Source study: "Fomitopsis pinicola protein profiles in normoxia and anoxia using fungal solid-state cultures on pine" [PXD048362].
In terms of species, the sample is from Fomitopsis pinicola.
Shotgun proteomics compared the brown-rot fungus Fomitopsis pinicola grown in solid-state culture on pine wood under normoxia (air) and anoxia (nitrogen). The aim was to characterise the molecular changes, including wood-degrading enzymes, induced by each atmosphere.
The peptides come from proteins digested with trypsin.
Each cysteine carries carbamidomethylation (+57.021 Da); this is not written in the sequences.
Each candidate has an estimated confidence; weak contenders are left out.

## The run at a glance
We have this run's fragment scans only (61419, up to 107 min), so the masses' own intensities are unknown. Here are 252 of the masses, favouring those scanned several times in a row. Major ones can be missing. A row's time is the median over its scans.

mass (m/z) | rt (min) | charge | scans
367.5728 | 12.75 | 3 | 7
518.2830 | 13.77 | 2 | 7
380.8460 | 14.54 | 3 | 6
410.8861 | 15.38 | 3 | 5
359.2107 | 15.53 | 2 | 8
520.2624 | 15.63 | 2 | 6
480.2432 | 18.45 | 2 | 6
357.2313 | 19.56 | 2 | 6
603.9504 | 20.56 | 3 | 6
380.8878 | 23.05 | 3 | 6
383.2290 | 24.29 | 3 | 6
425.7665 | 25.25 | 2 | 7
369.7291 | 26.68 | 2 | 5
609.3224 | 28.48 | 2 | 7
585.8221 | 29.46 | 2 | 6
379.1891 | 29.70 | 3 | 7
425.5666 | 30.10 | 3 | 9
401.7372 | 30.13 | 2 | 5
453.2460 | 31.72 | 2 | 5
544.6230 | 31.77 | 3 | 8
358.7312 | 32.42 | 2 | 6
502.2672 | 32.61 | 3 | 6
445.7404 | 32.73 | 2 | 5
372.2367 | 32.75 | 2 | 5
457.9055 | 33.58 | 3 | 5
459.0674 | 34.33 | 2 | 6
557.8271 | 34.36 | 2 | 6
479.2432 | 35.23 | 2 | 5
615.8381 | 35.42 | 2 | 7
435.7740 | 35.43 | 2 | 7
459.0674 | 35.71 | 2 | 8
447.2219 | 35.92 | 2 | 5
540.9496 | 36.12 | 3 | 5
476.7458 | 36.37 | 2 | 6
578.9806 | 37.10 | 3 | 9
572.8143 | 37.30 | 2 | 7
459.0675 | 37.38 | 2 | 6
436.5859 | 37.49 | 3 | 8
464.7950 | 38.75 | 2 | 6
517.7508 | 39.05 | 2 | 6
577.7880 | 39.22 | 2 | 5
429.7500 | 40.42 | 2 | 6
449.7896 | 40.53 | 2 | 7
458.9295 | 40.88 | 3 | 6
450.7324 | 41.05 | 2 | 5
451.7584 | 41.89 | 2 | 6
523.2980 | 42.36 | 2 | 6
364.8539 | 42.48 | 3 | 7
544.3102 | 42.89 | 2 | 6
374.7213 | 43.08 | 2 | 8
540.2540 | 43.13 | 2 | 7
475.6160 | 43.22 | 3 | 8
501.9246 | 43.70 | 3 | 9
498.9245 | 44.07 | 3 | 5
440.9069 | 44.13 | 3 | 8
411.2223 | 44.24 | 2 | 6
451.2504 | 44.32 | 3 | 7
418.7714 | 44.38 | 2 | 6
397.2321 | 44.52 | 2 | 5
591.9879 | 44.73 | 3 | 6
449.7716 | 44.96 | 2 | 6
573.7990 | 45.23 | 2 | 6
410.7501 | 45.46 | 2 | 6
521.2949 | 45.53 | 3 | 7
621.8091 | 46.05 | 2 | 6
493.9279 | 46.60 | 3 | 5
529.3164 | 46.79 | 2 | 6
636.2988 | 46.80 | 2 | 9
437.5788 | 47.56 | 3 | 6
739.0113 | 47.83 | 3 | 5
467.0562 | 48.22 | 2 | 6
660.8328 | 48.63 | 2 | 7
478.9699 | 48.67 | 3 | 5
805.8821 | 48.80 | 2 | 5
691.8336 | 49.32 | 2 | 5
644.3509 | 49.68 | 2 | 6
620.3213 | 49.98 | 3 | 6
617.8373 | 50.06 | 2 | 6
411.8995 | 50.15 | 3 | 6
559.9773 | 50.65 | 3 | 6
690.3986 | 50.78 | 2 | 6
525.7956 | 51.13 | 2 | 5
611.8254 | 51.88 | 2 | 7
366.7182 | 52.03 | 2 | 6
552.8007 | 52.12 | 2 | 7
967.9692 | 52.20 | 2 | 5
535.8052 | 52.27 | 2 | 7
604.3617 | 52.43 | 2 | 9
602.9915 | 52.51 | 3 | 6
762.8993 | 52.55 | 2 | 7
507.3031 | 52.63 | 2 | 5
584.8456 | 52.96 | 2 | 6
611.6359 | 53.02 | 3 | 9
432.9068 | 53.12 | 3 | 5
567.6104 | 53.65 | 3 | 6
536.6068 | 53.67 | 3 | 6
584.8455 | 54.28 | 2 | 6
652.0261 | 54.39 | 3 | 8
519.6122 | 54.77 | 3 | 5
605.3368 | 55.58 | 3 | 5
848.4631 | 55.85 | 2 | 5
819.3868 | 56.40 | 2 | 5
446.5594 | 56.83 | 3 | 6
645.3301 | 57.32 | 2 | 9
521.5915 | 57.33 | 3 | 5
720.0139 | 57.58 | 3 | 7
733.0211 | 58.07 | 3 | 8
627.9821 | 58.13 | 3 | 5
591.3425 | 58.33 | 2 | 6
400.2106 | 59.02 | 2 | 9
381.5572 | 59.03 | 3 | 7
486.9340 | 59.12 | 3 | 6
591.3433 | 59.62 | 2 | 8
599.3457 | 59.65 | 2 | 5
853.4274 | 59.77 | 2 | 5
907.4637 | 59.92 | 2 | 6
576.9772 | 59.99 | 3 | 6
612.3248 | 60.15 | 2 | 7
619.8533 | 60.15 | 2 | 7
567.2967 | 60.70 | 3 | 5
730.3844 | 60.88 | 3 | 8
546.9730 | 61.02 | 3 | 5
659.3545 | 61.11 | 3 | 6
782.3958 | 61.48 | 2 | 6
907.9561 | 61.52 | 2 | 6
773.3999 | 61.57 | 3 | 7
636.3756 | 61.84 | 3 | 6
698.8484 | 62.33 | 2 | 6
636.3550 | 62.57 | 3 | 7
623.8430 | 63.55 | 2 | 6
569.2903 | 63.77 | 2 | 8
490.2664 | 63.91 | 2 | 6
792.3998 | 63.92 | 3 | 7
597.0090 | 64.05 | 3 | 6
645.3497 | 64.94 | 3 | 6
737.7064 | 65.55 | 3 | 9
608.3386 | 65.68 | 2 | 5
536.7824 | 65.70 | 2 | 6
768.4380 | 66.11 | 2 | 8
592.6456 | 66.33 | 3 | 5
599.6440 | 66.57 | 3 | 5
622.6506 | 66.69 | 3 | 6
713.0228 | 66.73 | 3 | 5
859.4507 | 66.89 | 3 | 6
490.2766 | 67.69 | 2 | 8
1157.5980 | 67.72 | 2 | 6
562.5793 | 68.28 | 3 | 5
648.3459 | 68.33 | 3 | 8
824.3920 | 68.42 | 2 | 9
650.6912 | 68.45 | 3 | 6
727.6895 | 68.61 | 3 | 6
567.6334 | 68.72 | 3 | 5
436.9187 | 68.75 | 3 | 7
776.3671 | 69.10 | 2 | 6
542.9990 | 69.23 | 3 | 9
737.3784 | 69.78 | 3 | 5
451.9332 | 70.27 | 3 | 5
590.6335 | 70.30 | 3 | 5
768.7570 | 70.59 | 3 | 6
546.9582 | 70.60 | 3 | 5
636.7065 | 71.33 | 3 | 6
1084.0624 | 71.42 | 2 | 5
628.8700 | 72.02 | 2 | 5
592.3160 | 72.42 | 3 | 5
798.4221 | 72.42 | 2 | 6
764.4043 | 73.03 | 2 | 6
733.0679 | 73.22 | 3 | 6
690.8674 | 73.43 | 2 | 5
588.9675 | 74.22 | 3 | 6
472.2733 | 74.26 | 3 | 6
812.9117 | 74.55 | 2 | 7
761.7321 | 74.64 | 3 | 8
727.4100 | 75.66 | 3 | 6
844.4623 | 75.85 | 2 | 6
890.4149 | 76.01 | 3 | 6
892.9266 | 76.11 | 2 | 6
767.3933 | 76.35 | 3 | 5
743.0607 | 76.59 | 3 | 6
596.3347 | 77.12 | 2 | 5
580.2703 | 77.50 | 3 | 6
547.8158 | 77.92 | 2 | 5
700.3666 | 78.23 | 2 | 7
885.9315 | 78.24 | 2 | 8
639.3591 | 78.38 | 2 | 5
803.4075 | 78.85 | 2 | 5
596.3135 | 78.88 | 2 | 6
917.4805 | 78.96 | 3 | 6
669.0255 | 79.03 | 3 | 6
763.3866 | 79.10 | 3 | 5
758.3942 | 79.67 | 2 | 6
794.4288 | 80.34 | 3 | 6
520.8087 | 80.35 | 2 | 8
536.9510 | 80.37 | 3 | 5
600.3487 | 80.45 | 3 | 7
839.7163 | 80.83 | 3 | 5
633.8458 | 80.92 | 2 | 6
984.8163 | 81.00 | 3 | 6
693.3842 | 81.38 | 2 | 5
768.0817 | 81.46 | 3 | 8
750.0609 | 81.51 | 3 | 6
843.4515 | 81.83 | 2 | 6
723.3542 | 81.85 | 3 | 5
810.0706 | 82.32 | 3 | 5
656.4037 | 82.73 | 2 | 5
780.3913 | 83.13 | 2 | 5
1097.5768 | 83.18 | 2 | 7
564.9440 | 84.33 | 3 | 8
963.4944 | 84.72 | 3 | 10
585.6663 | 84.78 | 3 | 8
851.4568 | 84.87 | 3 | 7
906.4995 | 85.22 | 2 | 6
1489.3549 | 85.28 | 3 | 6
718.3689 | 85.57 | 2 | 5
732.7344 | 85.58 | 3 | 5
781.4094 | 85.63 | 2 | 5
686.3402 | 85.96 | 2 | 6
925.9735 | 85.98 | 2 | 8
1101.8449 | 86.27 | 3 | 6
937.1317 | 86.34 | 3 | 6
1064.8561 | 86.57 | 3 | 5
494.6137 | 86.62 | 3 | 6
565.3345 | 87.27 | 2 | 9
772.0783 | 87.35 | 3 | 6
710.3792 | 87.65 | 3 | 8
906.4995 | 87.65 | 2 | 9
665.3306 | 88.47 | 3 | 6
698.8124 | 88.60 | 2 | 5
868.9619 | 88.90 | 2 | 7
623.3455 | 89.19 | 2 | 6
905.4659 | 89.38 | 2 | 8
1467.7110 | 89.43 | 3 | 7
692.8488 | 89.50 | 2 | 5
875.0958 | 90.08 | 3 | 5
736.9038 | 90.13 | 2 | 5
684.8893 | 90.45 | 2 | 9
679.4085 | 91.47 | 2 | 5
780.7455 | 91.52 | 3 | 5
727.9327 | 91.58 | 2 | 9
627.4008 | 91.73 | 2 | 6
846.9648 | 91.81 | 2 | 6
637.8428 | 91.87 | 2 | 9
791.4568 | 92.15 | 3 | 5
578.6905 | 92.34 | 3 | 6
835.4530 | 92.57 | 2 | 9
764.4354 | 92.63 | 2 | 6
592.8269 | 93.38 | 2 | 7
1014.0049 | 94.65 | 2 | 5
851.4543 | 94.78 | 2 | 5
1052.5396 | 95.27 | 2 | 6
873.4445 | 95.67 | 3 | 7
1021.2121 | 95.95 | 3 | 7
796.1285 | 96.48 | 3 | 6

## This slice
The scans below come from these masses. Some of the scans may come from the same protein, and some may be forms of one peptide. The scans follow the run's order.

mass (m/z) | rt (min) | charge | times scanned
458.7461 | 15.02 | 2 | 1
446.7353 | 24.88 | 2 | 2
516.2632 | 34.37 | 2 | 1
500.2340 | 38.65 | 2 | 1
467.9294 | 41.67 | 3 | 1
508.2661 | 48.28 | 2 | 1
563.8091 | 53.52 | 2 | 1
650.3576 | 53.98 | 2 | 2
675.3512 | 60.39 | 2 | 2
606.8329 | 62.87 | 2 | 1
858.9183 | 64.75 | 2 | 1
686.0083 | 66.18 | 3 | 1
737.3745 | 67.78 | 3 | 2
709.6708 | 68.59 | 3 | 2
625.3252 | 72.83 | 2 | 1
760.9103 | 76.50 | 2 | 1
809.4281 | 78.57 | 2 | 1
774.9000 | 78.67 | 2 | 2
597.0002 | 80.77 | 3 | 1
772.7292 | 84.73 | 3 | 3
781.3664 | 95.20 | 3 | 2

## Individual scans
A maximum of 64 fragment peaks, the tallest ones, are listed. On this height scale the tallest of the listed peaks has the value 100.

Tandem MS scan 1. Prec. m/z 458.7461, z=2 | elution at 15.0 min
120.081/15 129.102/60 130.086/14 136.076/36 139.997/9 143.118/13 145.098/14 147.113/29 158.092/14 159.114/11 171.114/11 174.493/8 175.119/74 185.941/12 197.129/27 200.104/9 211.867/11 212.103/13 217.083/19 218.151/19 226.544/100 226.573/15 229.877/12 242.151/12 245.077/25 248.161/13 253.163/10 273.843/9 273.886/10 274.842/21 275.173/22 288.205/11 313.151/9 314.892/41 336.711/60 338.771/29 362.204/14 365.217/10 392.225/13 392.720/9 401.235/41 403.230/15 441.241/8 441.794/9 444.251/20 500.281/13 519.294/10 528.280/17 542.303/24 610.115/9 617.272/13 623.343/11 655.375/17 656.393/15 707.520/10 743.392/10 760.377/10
Top candidate: unassigned

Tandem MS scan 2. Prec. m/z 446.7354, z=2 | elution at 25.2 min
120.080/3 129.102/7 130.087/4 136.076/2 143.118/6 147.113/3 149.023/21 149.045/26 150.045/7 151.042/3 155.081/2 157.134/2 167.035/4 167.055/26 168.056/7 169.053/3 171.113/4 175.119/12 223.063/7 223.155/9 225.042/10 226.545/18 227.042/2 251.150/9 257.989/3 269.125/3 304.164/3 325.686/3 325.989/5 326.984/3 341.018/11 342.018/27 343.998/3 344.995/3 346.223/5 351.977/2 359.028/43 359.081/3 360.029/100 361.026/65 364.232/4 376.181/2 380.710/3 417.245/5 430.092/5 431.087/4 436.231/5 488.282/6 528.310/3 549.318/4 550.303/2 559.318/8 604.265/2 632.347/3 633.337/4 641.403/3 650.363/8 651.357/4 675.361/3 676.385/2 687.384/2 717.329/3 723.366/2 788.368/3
Top candidate: GGQTINFR [0.90]
Protein: DnaJ-domain-containing protein (FOMPIDRAFT_1023061, S8FK32, Fomitopsis schrenkii)
Labelled peaks: y1 = 175.119 | y5 = 650.363 | y3 = 436.231 | y4 = 549.318 | y5-NH3 = 633.337 | y5^2 = 325.686 | y5-H2O = 632.347 | y6-H2O^2 = 380.710 | immonium F = 120.080

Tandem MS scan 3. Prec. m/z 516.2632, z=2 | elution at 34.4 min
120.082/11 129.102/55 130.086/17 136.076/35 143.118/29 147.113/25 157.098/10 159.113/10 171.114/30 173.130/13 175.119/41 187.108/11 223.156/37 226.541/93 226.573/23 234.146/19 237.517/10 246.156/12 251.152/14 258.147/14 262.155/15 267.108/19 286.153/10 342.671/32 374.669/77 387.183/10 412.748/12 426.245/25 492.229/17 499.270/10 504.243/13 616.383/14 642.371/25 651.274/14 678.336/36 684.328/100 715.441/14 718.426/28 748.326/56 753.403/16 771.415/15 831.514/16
Top candidate: GLIPM(ox)EEAR [0.95]
Protein: FAD/NAD-binding domain-containing protein (FOMPIDRAFT_151478, S8FJK7, Fomitopsis schrenkii)
Labelled peaks: y6-CH4SO = 684.328 | y6^2 = 374.669 | y6 = 748.326 | y1 = 175.119 | y6-CH4SO^2 = 342.671 | b2 = 171.114 | a2 = 143.118 | y5 = 651.274 | y4 = 504.243 | y2 = 246.156

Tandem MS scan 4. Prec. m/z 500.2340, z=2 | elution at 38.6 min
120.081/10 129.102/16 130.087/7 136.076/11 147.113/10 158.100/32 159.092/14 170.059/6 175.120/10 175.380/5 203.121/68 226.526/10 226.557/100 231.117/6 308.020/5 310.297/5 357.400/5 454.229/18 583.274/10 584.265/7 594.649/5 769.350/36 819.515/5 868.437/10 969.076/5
Top candidate: MVWEGSYK [0.99]
Protein: FAD/NAD-binding domain-containing protein (FOMPIDRAFT_151478, S8FJK7, Fomitopsis schrenkii)
Labelled peaks: a2 = 203.121 | y6 = 769.350 | y4 = 454.229 | y1-H2O = 129.102 | immonium W = 159.092 | immonium Y = 136.076 | y5 = 583.274 | y1 = 147.113 | y1-NH3 = 130.087 | b2 = 231.117

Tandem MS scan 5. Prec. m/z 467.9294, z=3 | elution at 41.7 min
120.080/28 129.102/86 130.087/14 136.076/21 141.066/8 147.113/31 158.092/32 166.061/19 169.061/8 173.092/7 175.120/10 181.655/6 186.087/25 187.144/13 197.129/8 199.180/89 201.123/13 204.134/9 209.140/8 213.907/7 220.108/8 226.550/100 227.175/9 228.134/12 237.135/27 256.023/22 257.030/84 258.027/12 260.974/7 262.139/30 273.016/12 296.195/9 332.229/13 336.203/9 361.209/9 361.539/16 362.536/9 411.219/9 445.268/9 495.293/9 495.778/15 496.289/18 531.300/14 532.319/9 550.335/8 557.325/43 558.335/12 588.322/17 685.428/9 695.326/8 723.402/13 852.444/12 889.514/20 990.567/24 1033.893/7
Top candidate: VHVTLEDLYKGK [0.99]
Protein: DnaJ-domain-containing protein (FOMPIDRAFT_1023061, S8FK32, Fomitopsis schrenkii)
Labelled peaks: y1-H2O = 129.102 | y1 = 147.113 | b2 = 237.135 | immonium Y = 136.076 | y1-NH3 = 130.087 | y3 = 332.229 | y6 = 723.402 | y7 = 852.444 | y4 = 495.293 | y2 = 204.134 | b3 = 336.203 | b5-H2O = 532.319 | b5 = 550.335 | a2 = 209.140
Probably mixed in: LINATGFKPVVDK/3 at m/z 467.94, with b2 = 227.175 | y2 = 262.139 | y3 = 361.209 | y6 = 685.428 | y8 = 889.514 | y9 = 990.567

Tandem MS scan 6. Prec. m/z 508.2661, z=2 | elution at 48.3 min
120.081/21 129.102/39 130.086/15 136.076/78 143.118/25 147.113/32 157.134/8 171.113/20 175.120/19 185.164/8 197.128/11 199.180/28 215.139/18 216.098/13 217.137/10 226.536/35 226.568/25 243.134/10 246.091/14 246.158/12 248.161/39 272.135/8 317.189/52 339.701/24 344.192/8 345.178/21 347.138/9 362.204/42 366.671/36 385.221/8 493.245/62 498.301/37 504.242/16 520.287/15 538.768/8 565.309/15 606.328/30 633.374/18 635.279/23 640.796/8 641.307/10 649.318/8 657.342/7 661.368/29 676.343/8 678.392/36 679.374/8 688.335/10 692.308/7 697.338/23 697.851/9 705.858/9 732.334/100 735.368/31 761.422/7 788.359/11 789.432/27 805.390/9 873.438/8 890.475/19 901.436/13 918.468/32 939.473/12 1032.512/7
Against scan 3, this peptide measures about 15.99 Da lighter. Shared peaks include scan 3's b2, y1, y2 and y4. Shifted by that mass, divided by the ion's charge: that scan's y5 to 635.279, y6 to 732.334, y6^2 to 366.671.
Top candidate: GLIPMEEAR [0.90]
Protein: FAD/NAD-binding domain-containing protein (FOMPIDRAFT_151478, S8FJK7, Fomitopsis schrenkii)
Labelled peaks: y6 = 732.334 | y6^2 = 366.671 | a2 = 143.118 | y5 = 635.279 | b2 = 171.113 | y1 = 175.120 | y4 = 504.242 | y2 = 246.158

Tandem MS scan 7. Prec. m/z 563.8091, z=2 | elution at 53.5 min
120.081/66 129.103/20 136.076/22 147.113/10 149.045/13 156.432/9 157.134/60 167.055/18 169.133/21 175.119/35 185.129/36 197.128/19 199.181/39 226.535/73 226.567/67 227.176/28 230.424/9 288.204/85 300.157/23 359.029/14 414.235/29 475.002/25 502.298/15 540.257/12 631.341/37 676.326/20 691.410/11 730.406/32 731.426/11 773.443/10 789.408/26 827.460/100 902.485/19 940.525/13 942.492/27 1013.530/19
Top candidate: LADPVEVDIR [0.99]
Protein: Nuclear pore complex protein NUP96 C-terminal domain-containing protein (FOMPIDRAFT_1118865, S8EC92, Fomitopsis schrenkii)
Labelled peaks: y7 = 827.460 | y2 = 288.204 | a2 = 157.134 | y5 = 631.341 | b2 = 185.129 | y1 = 175.119 | y6 = 730.406 | y7^2 = 414.235 | y8 = 942.492 | b3 = 300.157 | int. PV-CO = 169.133 | int. PV = 197.128 | y9 = 1013.530 | y4 = 502.298

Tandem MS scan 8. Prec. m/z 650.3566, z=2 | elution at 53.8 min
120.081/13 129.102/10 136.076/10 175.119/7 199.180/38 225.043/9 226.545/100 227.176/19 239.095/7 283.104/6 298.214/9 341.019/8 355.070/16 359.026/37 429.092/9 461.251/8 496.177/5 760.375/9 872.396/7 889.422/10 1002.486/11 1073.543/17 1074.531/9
Top candidate: LIALEGNQWQK [0.99]
Protein: RINT-1 family protein (FOMPIDRAFT_1125069, S8FL77, Fomitopsis schrenkii)
Labelled peaks: a2 = 199.180 | b2 = 227.176 | y9 = 1073.543 | y8 = 1002.486 | y7 = 889.422 | y1-H2O = 129.102 | b3 = 298.214 | y6 = 760.375 | y3 = 461.251 | y7-NH3 = 872.396

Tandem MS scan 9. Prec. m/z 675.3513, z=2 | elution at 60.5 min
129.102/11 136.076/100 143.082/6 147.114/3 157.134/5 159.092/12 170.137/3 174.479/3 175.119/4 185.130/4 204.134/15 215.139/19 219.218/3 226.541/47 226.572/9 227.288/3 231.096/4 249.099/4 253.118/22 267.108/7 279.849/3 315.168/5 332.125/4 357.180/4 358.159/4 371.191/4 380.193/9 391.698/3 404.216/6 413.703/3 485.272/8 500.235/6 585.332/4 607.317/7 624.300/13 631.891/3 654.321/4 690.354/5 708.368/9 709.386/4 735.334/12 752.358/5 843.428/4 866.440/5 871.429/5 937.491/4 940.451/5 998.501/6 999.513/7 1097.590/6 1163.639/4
Top candidate: AAIDELKAEGVYA [0.90]
Protein: FAD/NAD-binding domain-containing protein (FOMPIDRAFT_151478, S8FJK7, Fomitopsis schrenkii)
Labelled peaks: immonium Y = 136.076 | y2 = 253.118 | b10 = 998.501 | b2 = 143.082 | b11 = 1097.590 | b5 = 500.235 | int. AEGV = 357.180 | int. IDE = 358.159 | b4 = 371.191
Probably mixed in: EHILNTYSEAIQGYAEGK/3 at m/z 675.00, with y1 = 147.114 | y2 = 204.134 | b2 = 267.108 | b3 = 380.193 | y4 = 404.216 | b5 = 607.317 | y6 = 624.300 | b6 = 708.368 | y7 = 752.358 | b7 = 871.429

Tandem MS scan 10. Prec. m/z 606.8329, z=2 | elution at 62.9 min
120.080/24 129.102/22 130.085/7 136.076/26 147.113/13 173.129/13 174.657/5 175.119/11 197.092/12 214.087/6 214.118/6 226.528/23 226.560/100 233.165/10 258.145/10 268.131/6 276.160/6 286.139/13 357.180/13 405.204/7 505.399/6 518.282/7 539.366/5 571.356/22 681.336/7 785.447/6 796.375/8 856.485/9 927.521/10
Top candidate: (ac)-ATAAAVDPSIVR [0.90]
Protein: DNA-directed RNA polymerase II subunit RPB3 (FOMPIDRAFT_1042783, S8FH34, Fomitopsis schrenkii)
Labelled peaks: y5 = 571.356 | b4 = 357.180 | b3 = 286.139 | b2-H2O = 197.092 | y1 = 175.119 | a3 = 258.145 | y9 = 927.521 | y8 = 856.485 | int. AAA = 214.118 | b3-H2O = 268.131 | y7 = 785.447

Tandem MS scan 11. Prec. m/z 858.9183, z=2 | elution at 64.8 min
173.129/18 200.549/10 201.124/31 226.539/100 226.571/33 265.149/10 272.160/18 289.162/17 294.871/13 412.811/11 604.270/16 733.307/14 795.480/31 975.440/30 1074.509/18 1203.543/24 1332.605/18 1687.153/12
Top candidate: SIALEEVELEEADNR [0.99]
Protein: DnaJ-domain-containing protein (FOMPIDRAFT_1023061, S8FK32, Fomitopsis schrenkii)
Labelled peaks: b2 = 201.124 | y8 = 975.440 | y10 = 1203.543 | b3 = 272.160 | y11 = 1332.605 | y9 = 1074.509 | a2 = 173.129 | y2 = 289.162 | y5 = 604.270 | y6 = 733.307

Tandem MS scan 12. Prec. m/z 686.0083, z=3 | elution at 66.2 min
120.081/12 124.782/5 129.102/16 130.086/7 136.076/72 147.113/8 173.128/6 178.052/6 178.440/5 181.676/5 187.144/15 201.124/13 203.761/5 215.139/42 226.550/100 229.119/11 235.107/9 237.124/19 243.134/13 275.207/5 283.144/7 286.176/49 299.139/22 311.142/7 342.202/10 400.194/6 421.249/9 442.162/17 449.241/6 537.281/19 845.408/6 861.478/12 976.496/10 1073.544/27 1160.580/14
Top candidate: YYDLLEVSPDASEADLKK [0.90]
Protein: DnaJ-domain-containing protein (FOMPIDRAFT_1023061, S8FK32, Fomitopsis schrenkii)
Labelled peaks: immonium Y = 136.076 | y10 = 1073.544 | a2 = 299.139 | y10^2 = 537.281 | b3 = 442.162 | y1-H2O = 129.102 | y11 = 1160.580 | y8 = 861.478 | y9 = 976.496 | int. DLL = 342.202 | y1 = 147.113 | y1-NH3 = 130.086 | y2 = 275.207

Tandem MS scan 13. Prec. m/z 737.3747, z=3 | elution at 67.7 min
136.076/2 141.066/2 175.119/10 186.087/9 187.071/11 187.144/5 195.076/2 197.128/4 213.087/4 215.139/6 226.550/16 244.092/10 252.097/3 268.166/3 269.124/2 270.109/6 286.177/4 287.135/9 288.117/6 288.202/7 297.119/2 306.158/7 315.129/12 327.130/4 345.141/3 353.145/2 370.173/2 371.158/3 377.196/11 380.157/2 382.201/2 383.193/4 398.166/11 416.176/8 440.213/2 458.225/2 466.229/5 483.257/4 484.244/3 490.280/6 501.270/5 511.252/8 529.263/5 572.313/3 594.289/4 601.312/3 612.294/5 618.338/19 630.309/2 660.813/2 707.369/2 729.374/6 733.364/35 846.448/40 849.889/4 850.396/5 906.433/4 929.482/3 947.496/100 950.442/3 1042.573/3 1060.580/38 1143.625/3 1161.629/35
Top candidate: LATLISQYPGDDVYRDDLR [0.85]; or none of these [0.15]
Protein: Nuclear pore complex protein NUP96 C-terminal domain-containing protein (FOMPIDRAFT_1118865, S8EC92, Fomitopsis schrenkii)
Labelled peaks: y1 = 175.119 | y2 = 288.202 | y14^2+i = 850.396 | y10^2 = 612.294 | y14^2 = 849.889 | y15^2 = 906.433 | b3 = 286.177 | b3-H2O = 268.166 | y11^2 = 660.813 | immonium Y = 136.076

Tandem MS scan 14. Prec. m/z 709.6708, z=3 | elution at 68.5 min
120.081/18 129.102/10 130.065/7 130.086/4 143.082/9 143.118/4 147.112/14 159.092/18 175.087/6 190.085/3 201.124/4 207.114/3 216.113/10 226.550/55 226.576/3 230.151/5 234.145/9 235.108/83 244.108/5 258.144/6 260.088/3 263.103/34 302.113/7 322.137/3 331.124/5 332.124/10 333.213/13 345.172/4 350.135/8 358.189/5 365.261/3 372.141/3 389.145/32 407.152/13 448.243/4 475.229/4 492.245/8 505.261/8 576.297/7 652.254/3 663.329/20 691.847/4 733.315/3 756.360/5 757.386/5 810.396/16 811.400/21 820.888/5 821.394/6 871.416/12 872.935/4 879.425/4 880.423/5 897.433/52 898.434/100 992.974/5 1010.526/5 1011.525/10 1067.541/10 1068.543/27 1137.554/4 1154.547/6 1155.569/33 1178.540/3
Top candidate: AAGWTEEFNDRPICFVSK [0.90]
Protein: FAD/NAD-binding domain-containing protein (FOMPIDRAFT_151478, S8FJK7, Fomitopsis schrenkii)
Labelled peaks: immonium W = 159.092 | immonium F = 120.081 | y1 = 147.112 | y3 = 333.213 | y14^2 = 871.416 | y1-H2O = 129.102 | y2 = 234.145 | b2 = 143.082 | y13^2+i = 821.394 | y16^2 = 992.974 | y12^2 = 756.360 | y13^2 = 820.888 | y11^2 = 691.847 | y1-NH3 = 130.086

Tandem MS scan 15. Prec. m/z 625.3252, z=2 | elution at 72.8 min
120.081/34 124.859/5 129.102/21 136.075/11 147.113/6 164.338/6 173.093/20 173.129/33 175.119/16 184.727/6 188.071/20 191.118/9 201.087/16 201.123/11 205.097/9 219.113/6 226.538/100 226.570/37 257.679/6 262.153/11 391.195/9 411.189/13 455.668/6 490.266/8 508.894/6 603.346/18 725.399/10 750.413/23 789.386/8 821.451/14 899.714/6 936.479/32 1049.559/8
Top candidate: EALDAFLVESR [0.99]
Protein: RINT-1 family protein (FOMPIDRAFT_1125069, S8FL77, Fomitopsis schrenkii)
Labelled peaks: immonium F = 120.081 | y8 = 936.479 | y6 = 750.413 | a2 = 173.093 | y5 = 603.346 | y1 = 175.119 | b2 = 201.087 | y7 = 821.451 | b4-H2O = 411.189 | y2 = 262.153 | int. AF-CO = 191.118 | y3 = 391.195 | y4 = 490.266 | y9 = 1049.559 | int. AF = 219.113

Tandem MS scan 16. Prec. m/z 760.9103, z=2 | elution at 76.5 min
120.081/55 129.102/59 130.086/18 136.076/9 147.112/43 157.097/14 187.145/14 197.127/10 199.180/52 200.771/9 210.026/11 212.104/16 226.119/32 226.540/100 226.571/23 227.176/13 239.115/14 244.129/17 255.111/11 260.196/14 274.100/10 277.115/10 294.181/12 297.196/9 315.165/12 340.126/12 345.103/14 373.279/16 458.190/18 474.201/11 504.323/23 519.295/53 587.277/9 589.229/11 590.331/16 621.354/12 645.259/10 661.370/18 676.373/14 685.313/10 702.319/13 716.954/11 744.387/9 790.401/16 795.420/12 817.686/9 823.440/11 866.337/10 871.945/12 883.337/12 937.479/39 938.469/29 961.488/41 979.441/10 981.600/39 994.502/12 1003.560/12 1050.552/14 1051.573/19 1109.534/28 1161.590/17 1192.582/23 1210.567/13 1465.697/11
Top candidate: GVSVQLFEAAPQFK [0.99]
Protein: FAD/NAD-binding domain-containing protein (FOMPIDRAFT_151478, S8FJK7, Fomitopsis schrenkii)
Labelled peaks: a2 = 129.102 | immonium F = 120.081 | y4 = 519.295 | y1 = 147.112 | y8 = 937.479 | b3-H2O = 226.119 | y1-NH3 = 130.086 | y6 = 661.370 | b3 = 244.129 | y10-NH3 = 1161.590 | y7 = 790.401 | y5 = 590.331 | y9 = 1050.552 | b2 = 157.097 | y2 = 294.181 | int. SVQ = 315.165

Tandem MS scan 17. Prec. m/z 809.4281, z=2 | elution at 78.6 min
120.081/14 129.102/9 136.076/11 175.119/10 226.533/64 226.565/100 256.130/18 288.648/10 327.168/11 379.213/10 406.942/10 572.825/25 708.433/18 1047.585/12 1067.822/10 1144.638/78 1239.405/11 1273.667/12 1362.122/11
Top candidate: ATTAEPPDALYSLIR [0.90]
Protein: Nuclear pore complex protein NUP96 C-terminal domain-containing protein (FOMPIDRAFT_1118865, S8EC92, Fomitopsis schrenkii)
Labelled peaks: y10 = 1144.638 | y10^2 = 572.825 | b3-H2O = 256.130 | y9 = 1047.585 | y11 = 1273.667 | immonium Y = 136.076 | b4-H2O = 327.168 | y1 = 175.119

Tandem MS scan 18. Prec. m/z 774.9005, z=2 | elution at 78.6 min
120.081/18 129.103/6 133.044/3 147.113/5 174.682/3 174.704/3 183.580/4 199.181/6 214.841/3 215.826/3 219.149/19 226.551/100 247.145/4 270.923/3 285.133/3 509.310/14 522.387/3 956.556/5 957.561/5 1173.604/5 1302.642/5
Top candidate: VFEGCGPQVMALLK [0.90]
Protein: FAD/NAD-binding domain-containing protein (FOMPIDRAFT_151478, S8FJK7, Fomitopsis schrenkii)
Labelled peaks: a2 = 219.149 | immonium F = 120.081 | y1-H2O = 129.103 | y11 = 1173.604 | y1 = 147.113 | y9+i = 957.561 | y12 = 1302.642 | y9 = 956.556 | b2 = 247.145 | immonium C(cam) = 133.044

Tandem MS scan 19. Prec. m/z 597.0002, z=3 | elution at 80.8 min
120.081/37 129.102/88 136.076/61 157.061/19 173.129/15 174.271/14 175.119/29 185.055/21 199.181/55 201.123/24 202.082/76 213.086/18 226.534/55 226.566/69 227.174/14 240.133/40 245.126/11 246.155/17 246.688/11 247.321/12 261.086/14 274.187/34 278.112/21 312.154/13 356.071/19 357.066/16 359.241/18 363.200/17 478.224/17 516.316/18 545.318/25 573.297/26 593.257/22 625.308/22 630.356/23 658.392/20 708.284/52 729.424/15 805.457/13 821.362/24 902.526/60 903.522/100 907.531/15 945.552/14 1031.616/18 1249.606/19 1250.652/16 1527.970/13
Top candidate: LISILPDVLHDPSDVR [0.90]
Protein: Nuclear pore complex protein NUP96 C-terminal domain-containing protein (FOMPIDRAFT_1118865, S8EC92, Fomitopsis schrenkii)
Labelled peaks: a2 = 199.181 | y2 = 274.187 | y1 = 175.119 | y5 = 573.297 | y11^2 = 625.308 | y11 = 1249.606 | b2 = 227.174

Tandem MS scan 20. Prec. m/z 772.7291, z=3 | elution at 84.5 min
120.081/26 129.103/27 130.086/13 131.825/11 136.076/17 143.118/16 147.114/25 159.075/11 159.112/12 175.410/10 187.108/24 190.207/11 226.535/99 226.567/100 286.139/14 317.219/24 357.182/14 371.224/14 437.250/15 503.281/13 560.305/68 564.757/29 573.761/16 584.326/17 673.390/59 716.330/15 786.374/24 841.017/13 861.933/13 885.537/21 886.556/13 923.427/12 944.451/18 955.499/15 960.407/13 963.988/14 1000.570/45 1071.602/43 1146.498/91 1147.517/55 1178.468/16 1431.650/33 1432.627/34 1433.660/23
Top candidate: SVLHFSDGTSDVADIVIGADGIK [0.99]
Protein: FAD/NAD-binding domain-containing protein (FOMPIDRAFT_151478, S8FJK7, Fomitopsis schrenkii)
Labelled peaks: b11 = 1146.498 | y6 = 560.305 | y7 = 673.390 | y10 = 1000.570 | y11 = 1071.602 | b14 = 1431.650 | b11-H2O^2 = 564.757 | y1-H2O = 129.103 | immonium F = 120.081 | y1 = 147.114 | y3 = 317.219 | b7 = 786.374 | b2 = 187.108 | y9 = 885.537 | b9 = 944.451 | b5 = 584.326 | b11^2 = 573.761 | b4 = 437.250 | b14^2 = 716.330 | int. DVA = 286.139 | y5 = 503.281 | y1-NH3 = 130.086 | y3^2 = 159.112 | int. GT = 159.075

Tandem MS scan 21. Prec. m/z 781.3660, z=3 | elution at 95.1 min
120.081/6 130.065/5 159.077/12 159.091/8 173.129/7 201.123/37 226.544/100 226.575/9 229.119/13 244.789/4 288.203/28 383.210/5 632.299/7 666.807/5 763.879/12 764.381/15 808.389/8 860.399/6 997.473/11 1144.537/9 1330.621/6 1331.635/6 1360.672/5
Top candidate: DIGTQWDPVWFHDINDDIR [0.90]
Protein: FAD/NAD-binding domain-containing protein (FOMPIDRAFT_151478, S8FJK7, Fomitopsis schrenkii)
Labelled peaks: a2 = 201.123 | y2 = 288.203 | y12^2+i = 764.381 | b2 = 229.119 | y12^2 = 763.879 | int. GT = 159.077 | y8 = 997.473 | y9 = 1144.537 | immonium W = 159.091 | y5 = 632.299 | y10+i = 1331.635 | immonium F = 120.081 | y10 = 1330.621 | y7 = 860.399 | int. PVW = 383.210

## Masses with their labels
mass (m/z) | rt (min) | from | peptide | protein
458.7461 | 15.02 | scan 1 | no label | -
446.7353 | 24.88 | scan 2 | GGQTINFR | DnaJ-domain-containing protein (S8FK32)
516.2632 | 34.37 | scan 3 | GLIPM(ox)EEAR | FAD/NAD-binding domain-containing protein (S8FJK7)
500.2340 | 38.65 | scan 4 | MVWEGSYK | FAD/NAD-binding domain-containing protein (S8FJK7)
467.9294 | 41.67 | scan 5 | VHVTLEDLYKGK | DnaJ-domain-containing protein (S8FK32)
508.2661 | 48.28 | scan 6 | GLIPMEEAR | FAD/NAD-binding domain-containing protein (S8FJK7)
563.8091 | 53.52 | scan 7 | LADPVEVDIR | Nuclear pore complex protein NUP96 C-terminal domain-containing protein (S8EC92)
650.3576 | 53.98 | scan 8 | LIALEGNQWQK | RINT-1 family protein (S8FL77)
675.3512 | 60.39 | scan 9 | AAIDELKAEGVYA | FAD/NAD-binding domain-containing protein (S8FJK7)
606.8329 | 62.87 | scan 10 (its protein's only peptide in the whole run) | (ac)-ATAAAVDPSIVR | DNA-directed RNA polymerase II subunit RPB3 (S8FH34) (rests on one peptide)
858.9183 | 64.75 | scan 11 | SIALEEVELEEADNR | DnaJ-domain-containing protein (S8FK32)
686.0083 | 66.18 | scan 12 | YYDLLEVSPDASEADLKK | DnaJ-domain-containing protein (S8FK32)
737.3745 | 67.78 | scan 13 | LATLISQYPGDDVYRDDLR | Nuclear pore complex protein NUP96 C-terminal domain-containing protein (S8EC92)
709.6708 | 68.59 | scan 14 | AAGWTEEFNDRPICFVSK | FAD/NAD-binding domain-containing protein (S8FJK7)
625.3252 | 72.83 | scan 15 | EALDAFLVESR | RINT-1 family protein (S8FL77)
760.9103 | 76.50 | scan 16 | GVSVQLFEAAPQFK | FAD/NAD-binding domain-containing protein (S8FJK7)
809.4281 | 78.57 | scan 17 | ATTAEPPDALYSLIR | Nuclear pore complex protein NUP96 C-terminal domain-containing protein (S8EC92)
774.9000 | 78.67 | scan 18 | VFEGCGPQVMALLK | FAD/NAD-binding domain-containing protein (S8FJK7)
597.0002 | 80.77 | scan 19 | LISILPDVLHDPSDVR | Nuclear pore complex protein NUP96 C-terminal domain-containing protein (S8EC92)
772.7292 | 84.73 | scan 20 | SVLHFSDGTSDVADIVIGADGIK | FAD/NAD-binding domain-containing protein (S8FJK7)
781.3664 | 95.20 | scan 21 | DIGTQWDPVWFHDINDDIR | FAD/NAD-binding domain-containing protein (S8FJK7)

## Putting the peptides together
- Scans 2, 5, 11 and 12: 4 peptides of DnaJ-domain-containing protein (FOMPIDRAFT_1023061, S8FK32, Fomitopsis schrenkii). These scans cover residues 7-24, 116-127, 222-229 and 359-373 of its 398 residues.
- Scans 3, 4, 6, 9, 14, 16, 18, 20 and 21: 8 peptides of FAD/NAD-binding domain-containing protein (FOMPIDRAFT_151478, S8FJK7, Fomitopsis schrenkii). These scans cover residues 33-46, 150-172, 197-223, 274-287, 371-378 and 399-430 of its 430 residues.
- Scans 7, 13, 17 and 19: 4 peptides of Nuclear pore complex protein NUP96 C-terminal domain-containing protein (FOMPIDRAFT_1118865, S8EC92, Fomitopsis schrenkii). These scans cover residues 328-337, 401-419, 533-547 and 806-821 of its 879 residues.
- Scans 8 and 15: 2 peptides of RINT-1 family protein (FOMPIDRAFT_1125069, S8FL77, Fomitopsis schrenkii). These scans cover residues 69-79 and 787-797 of its 841 residues.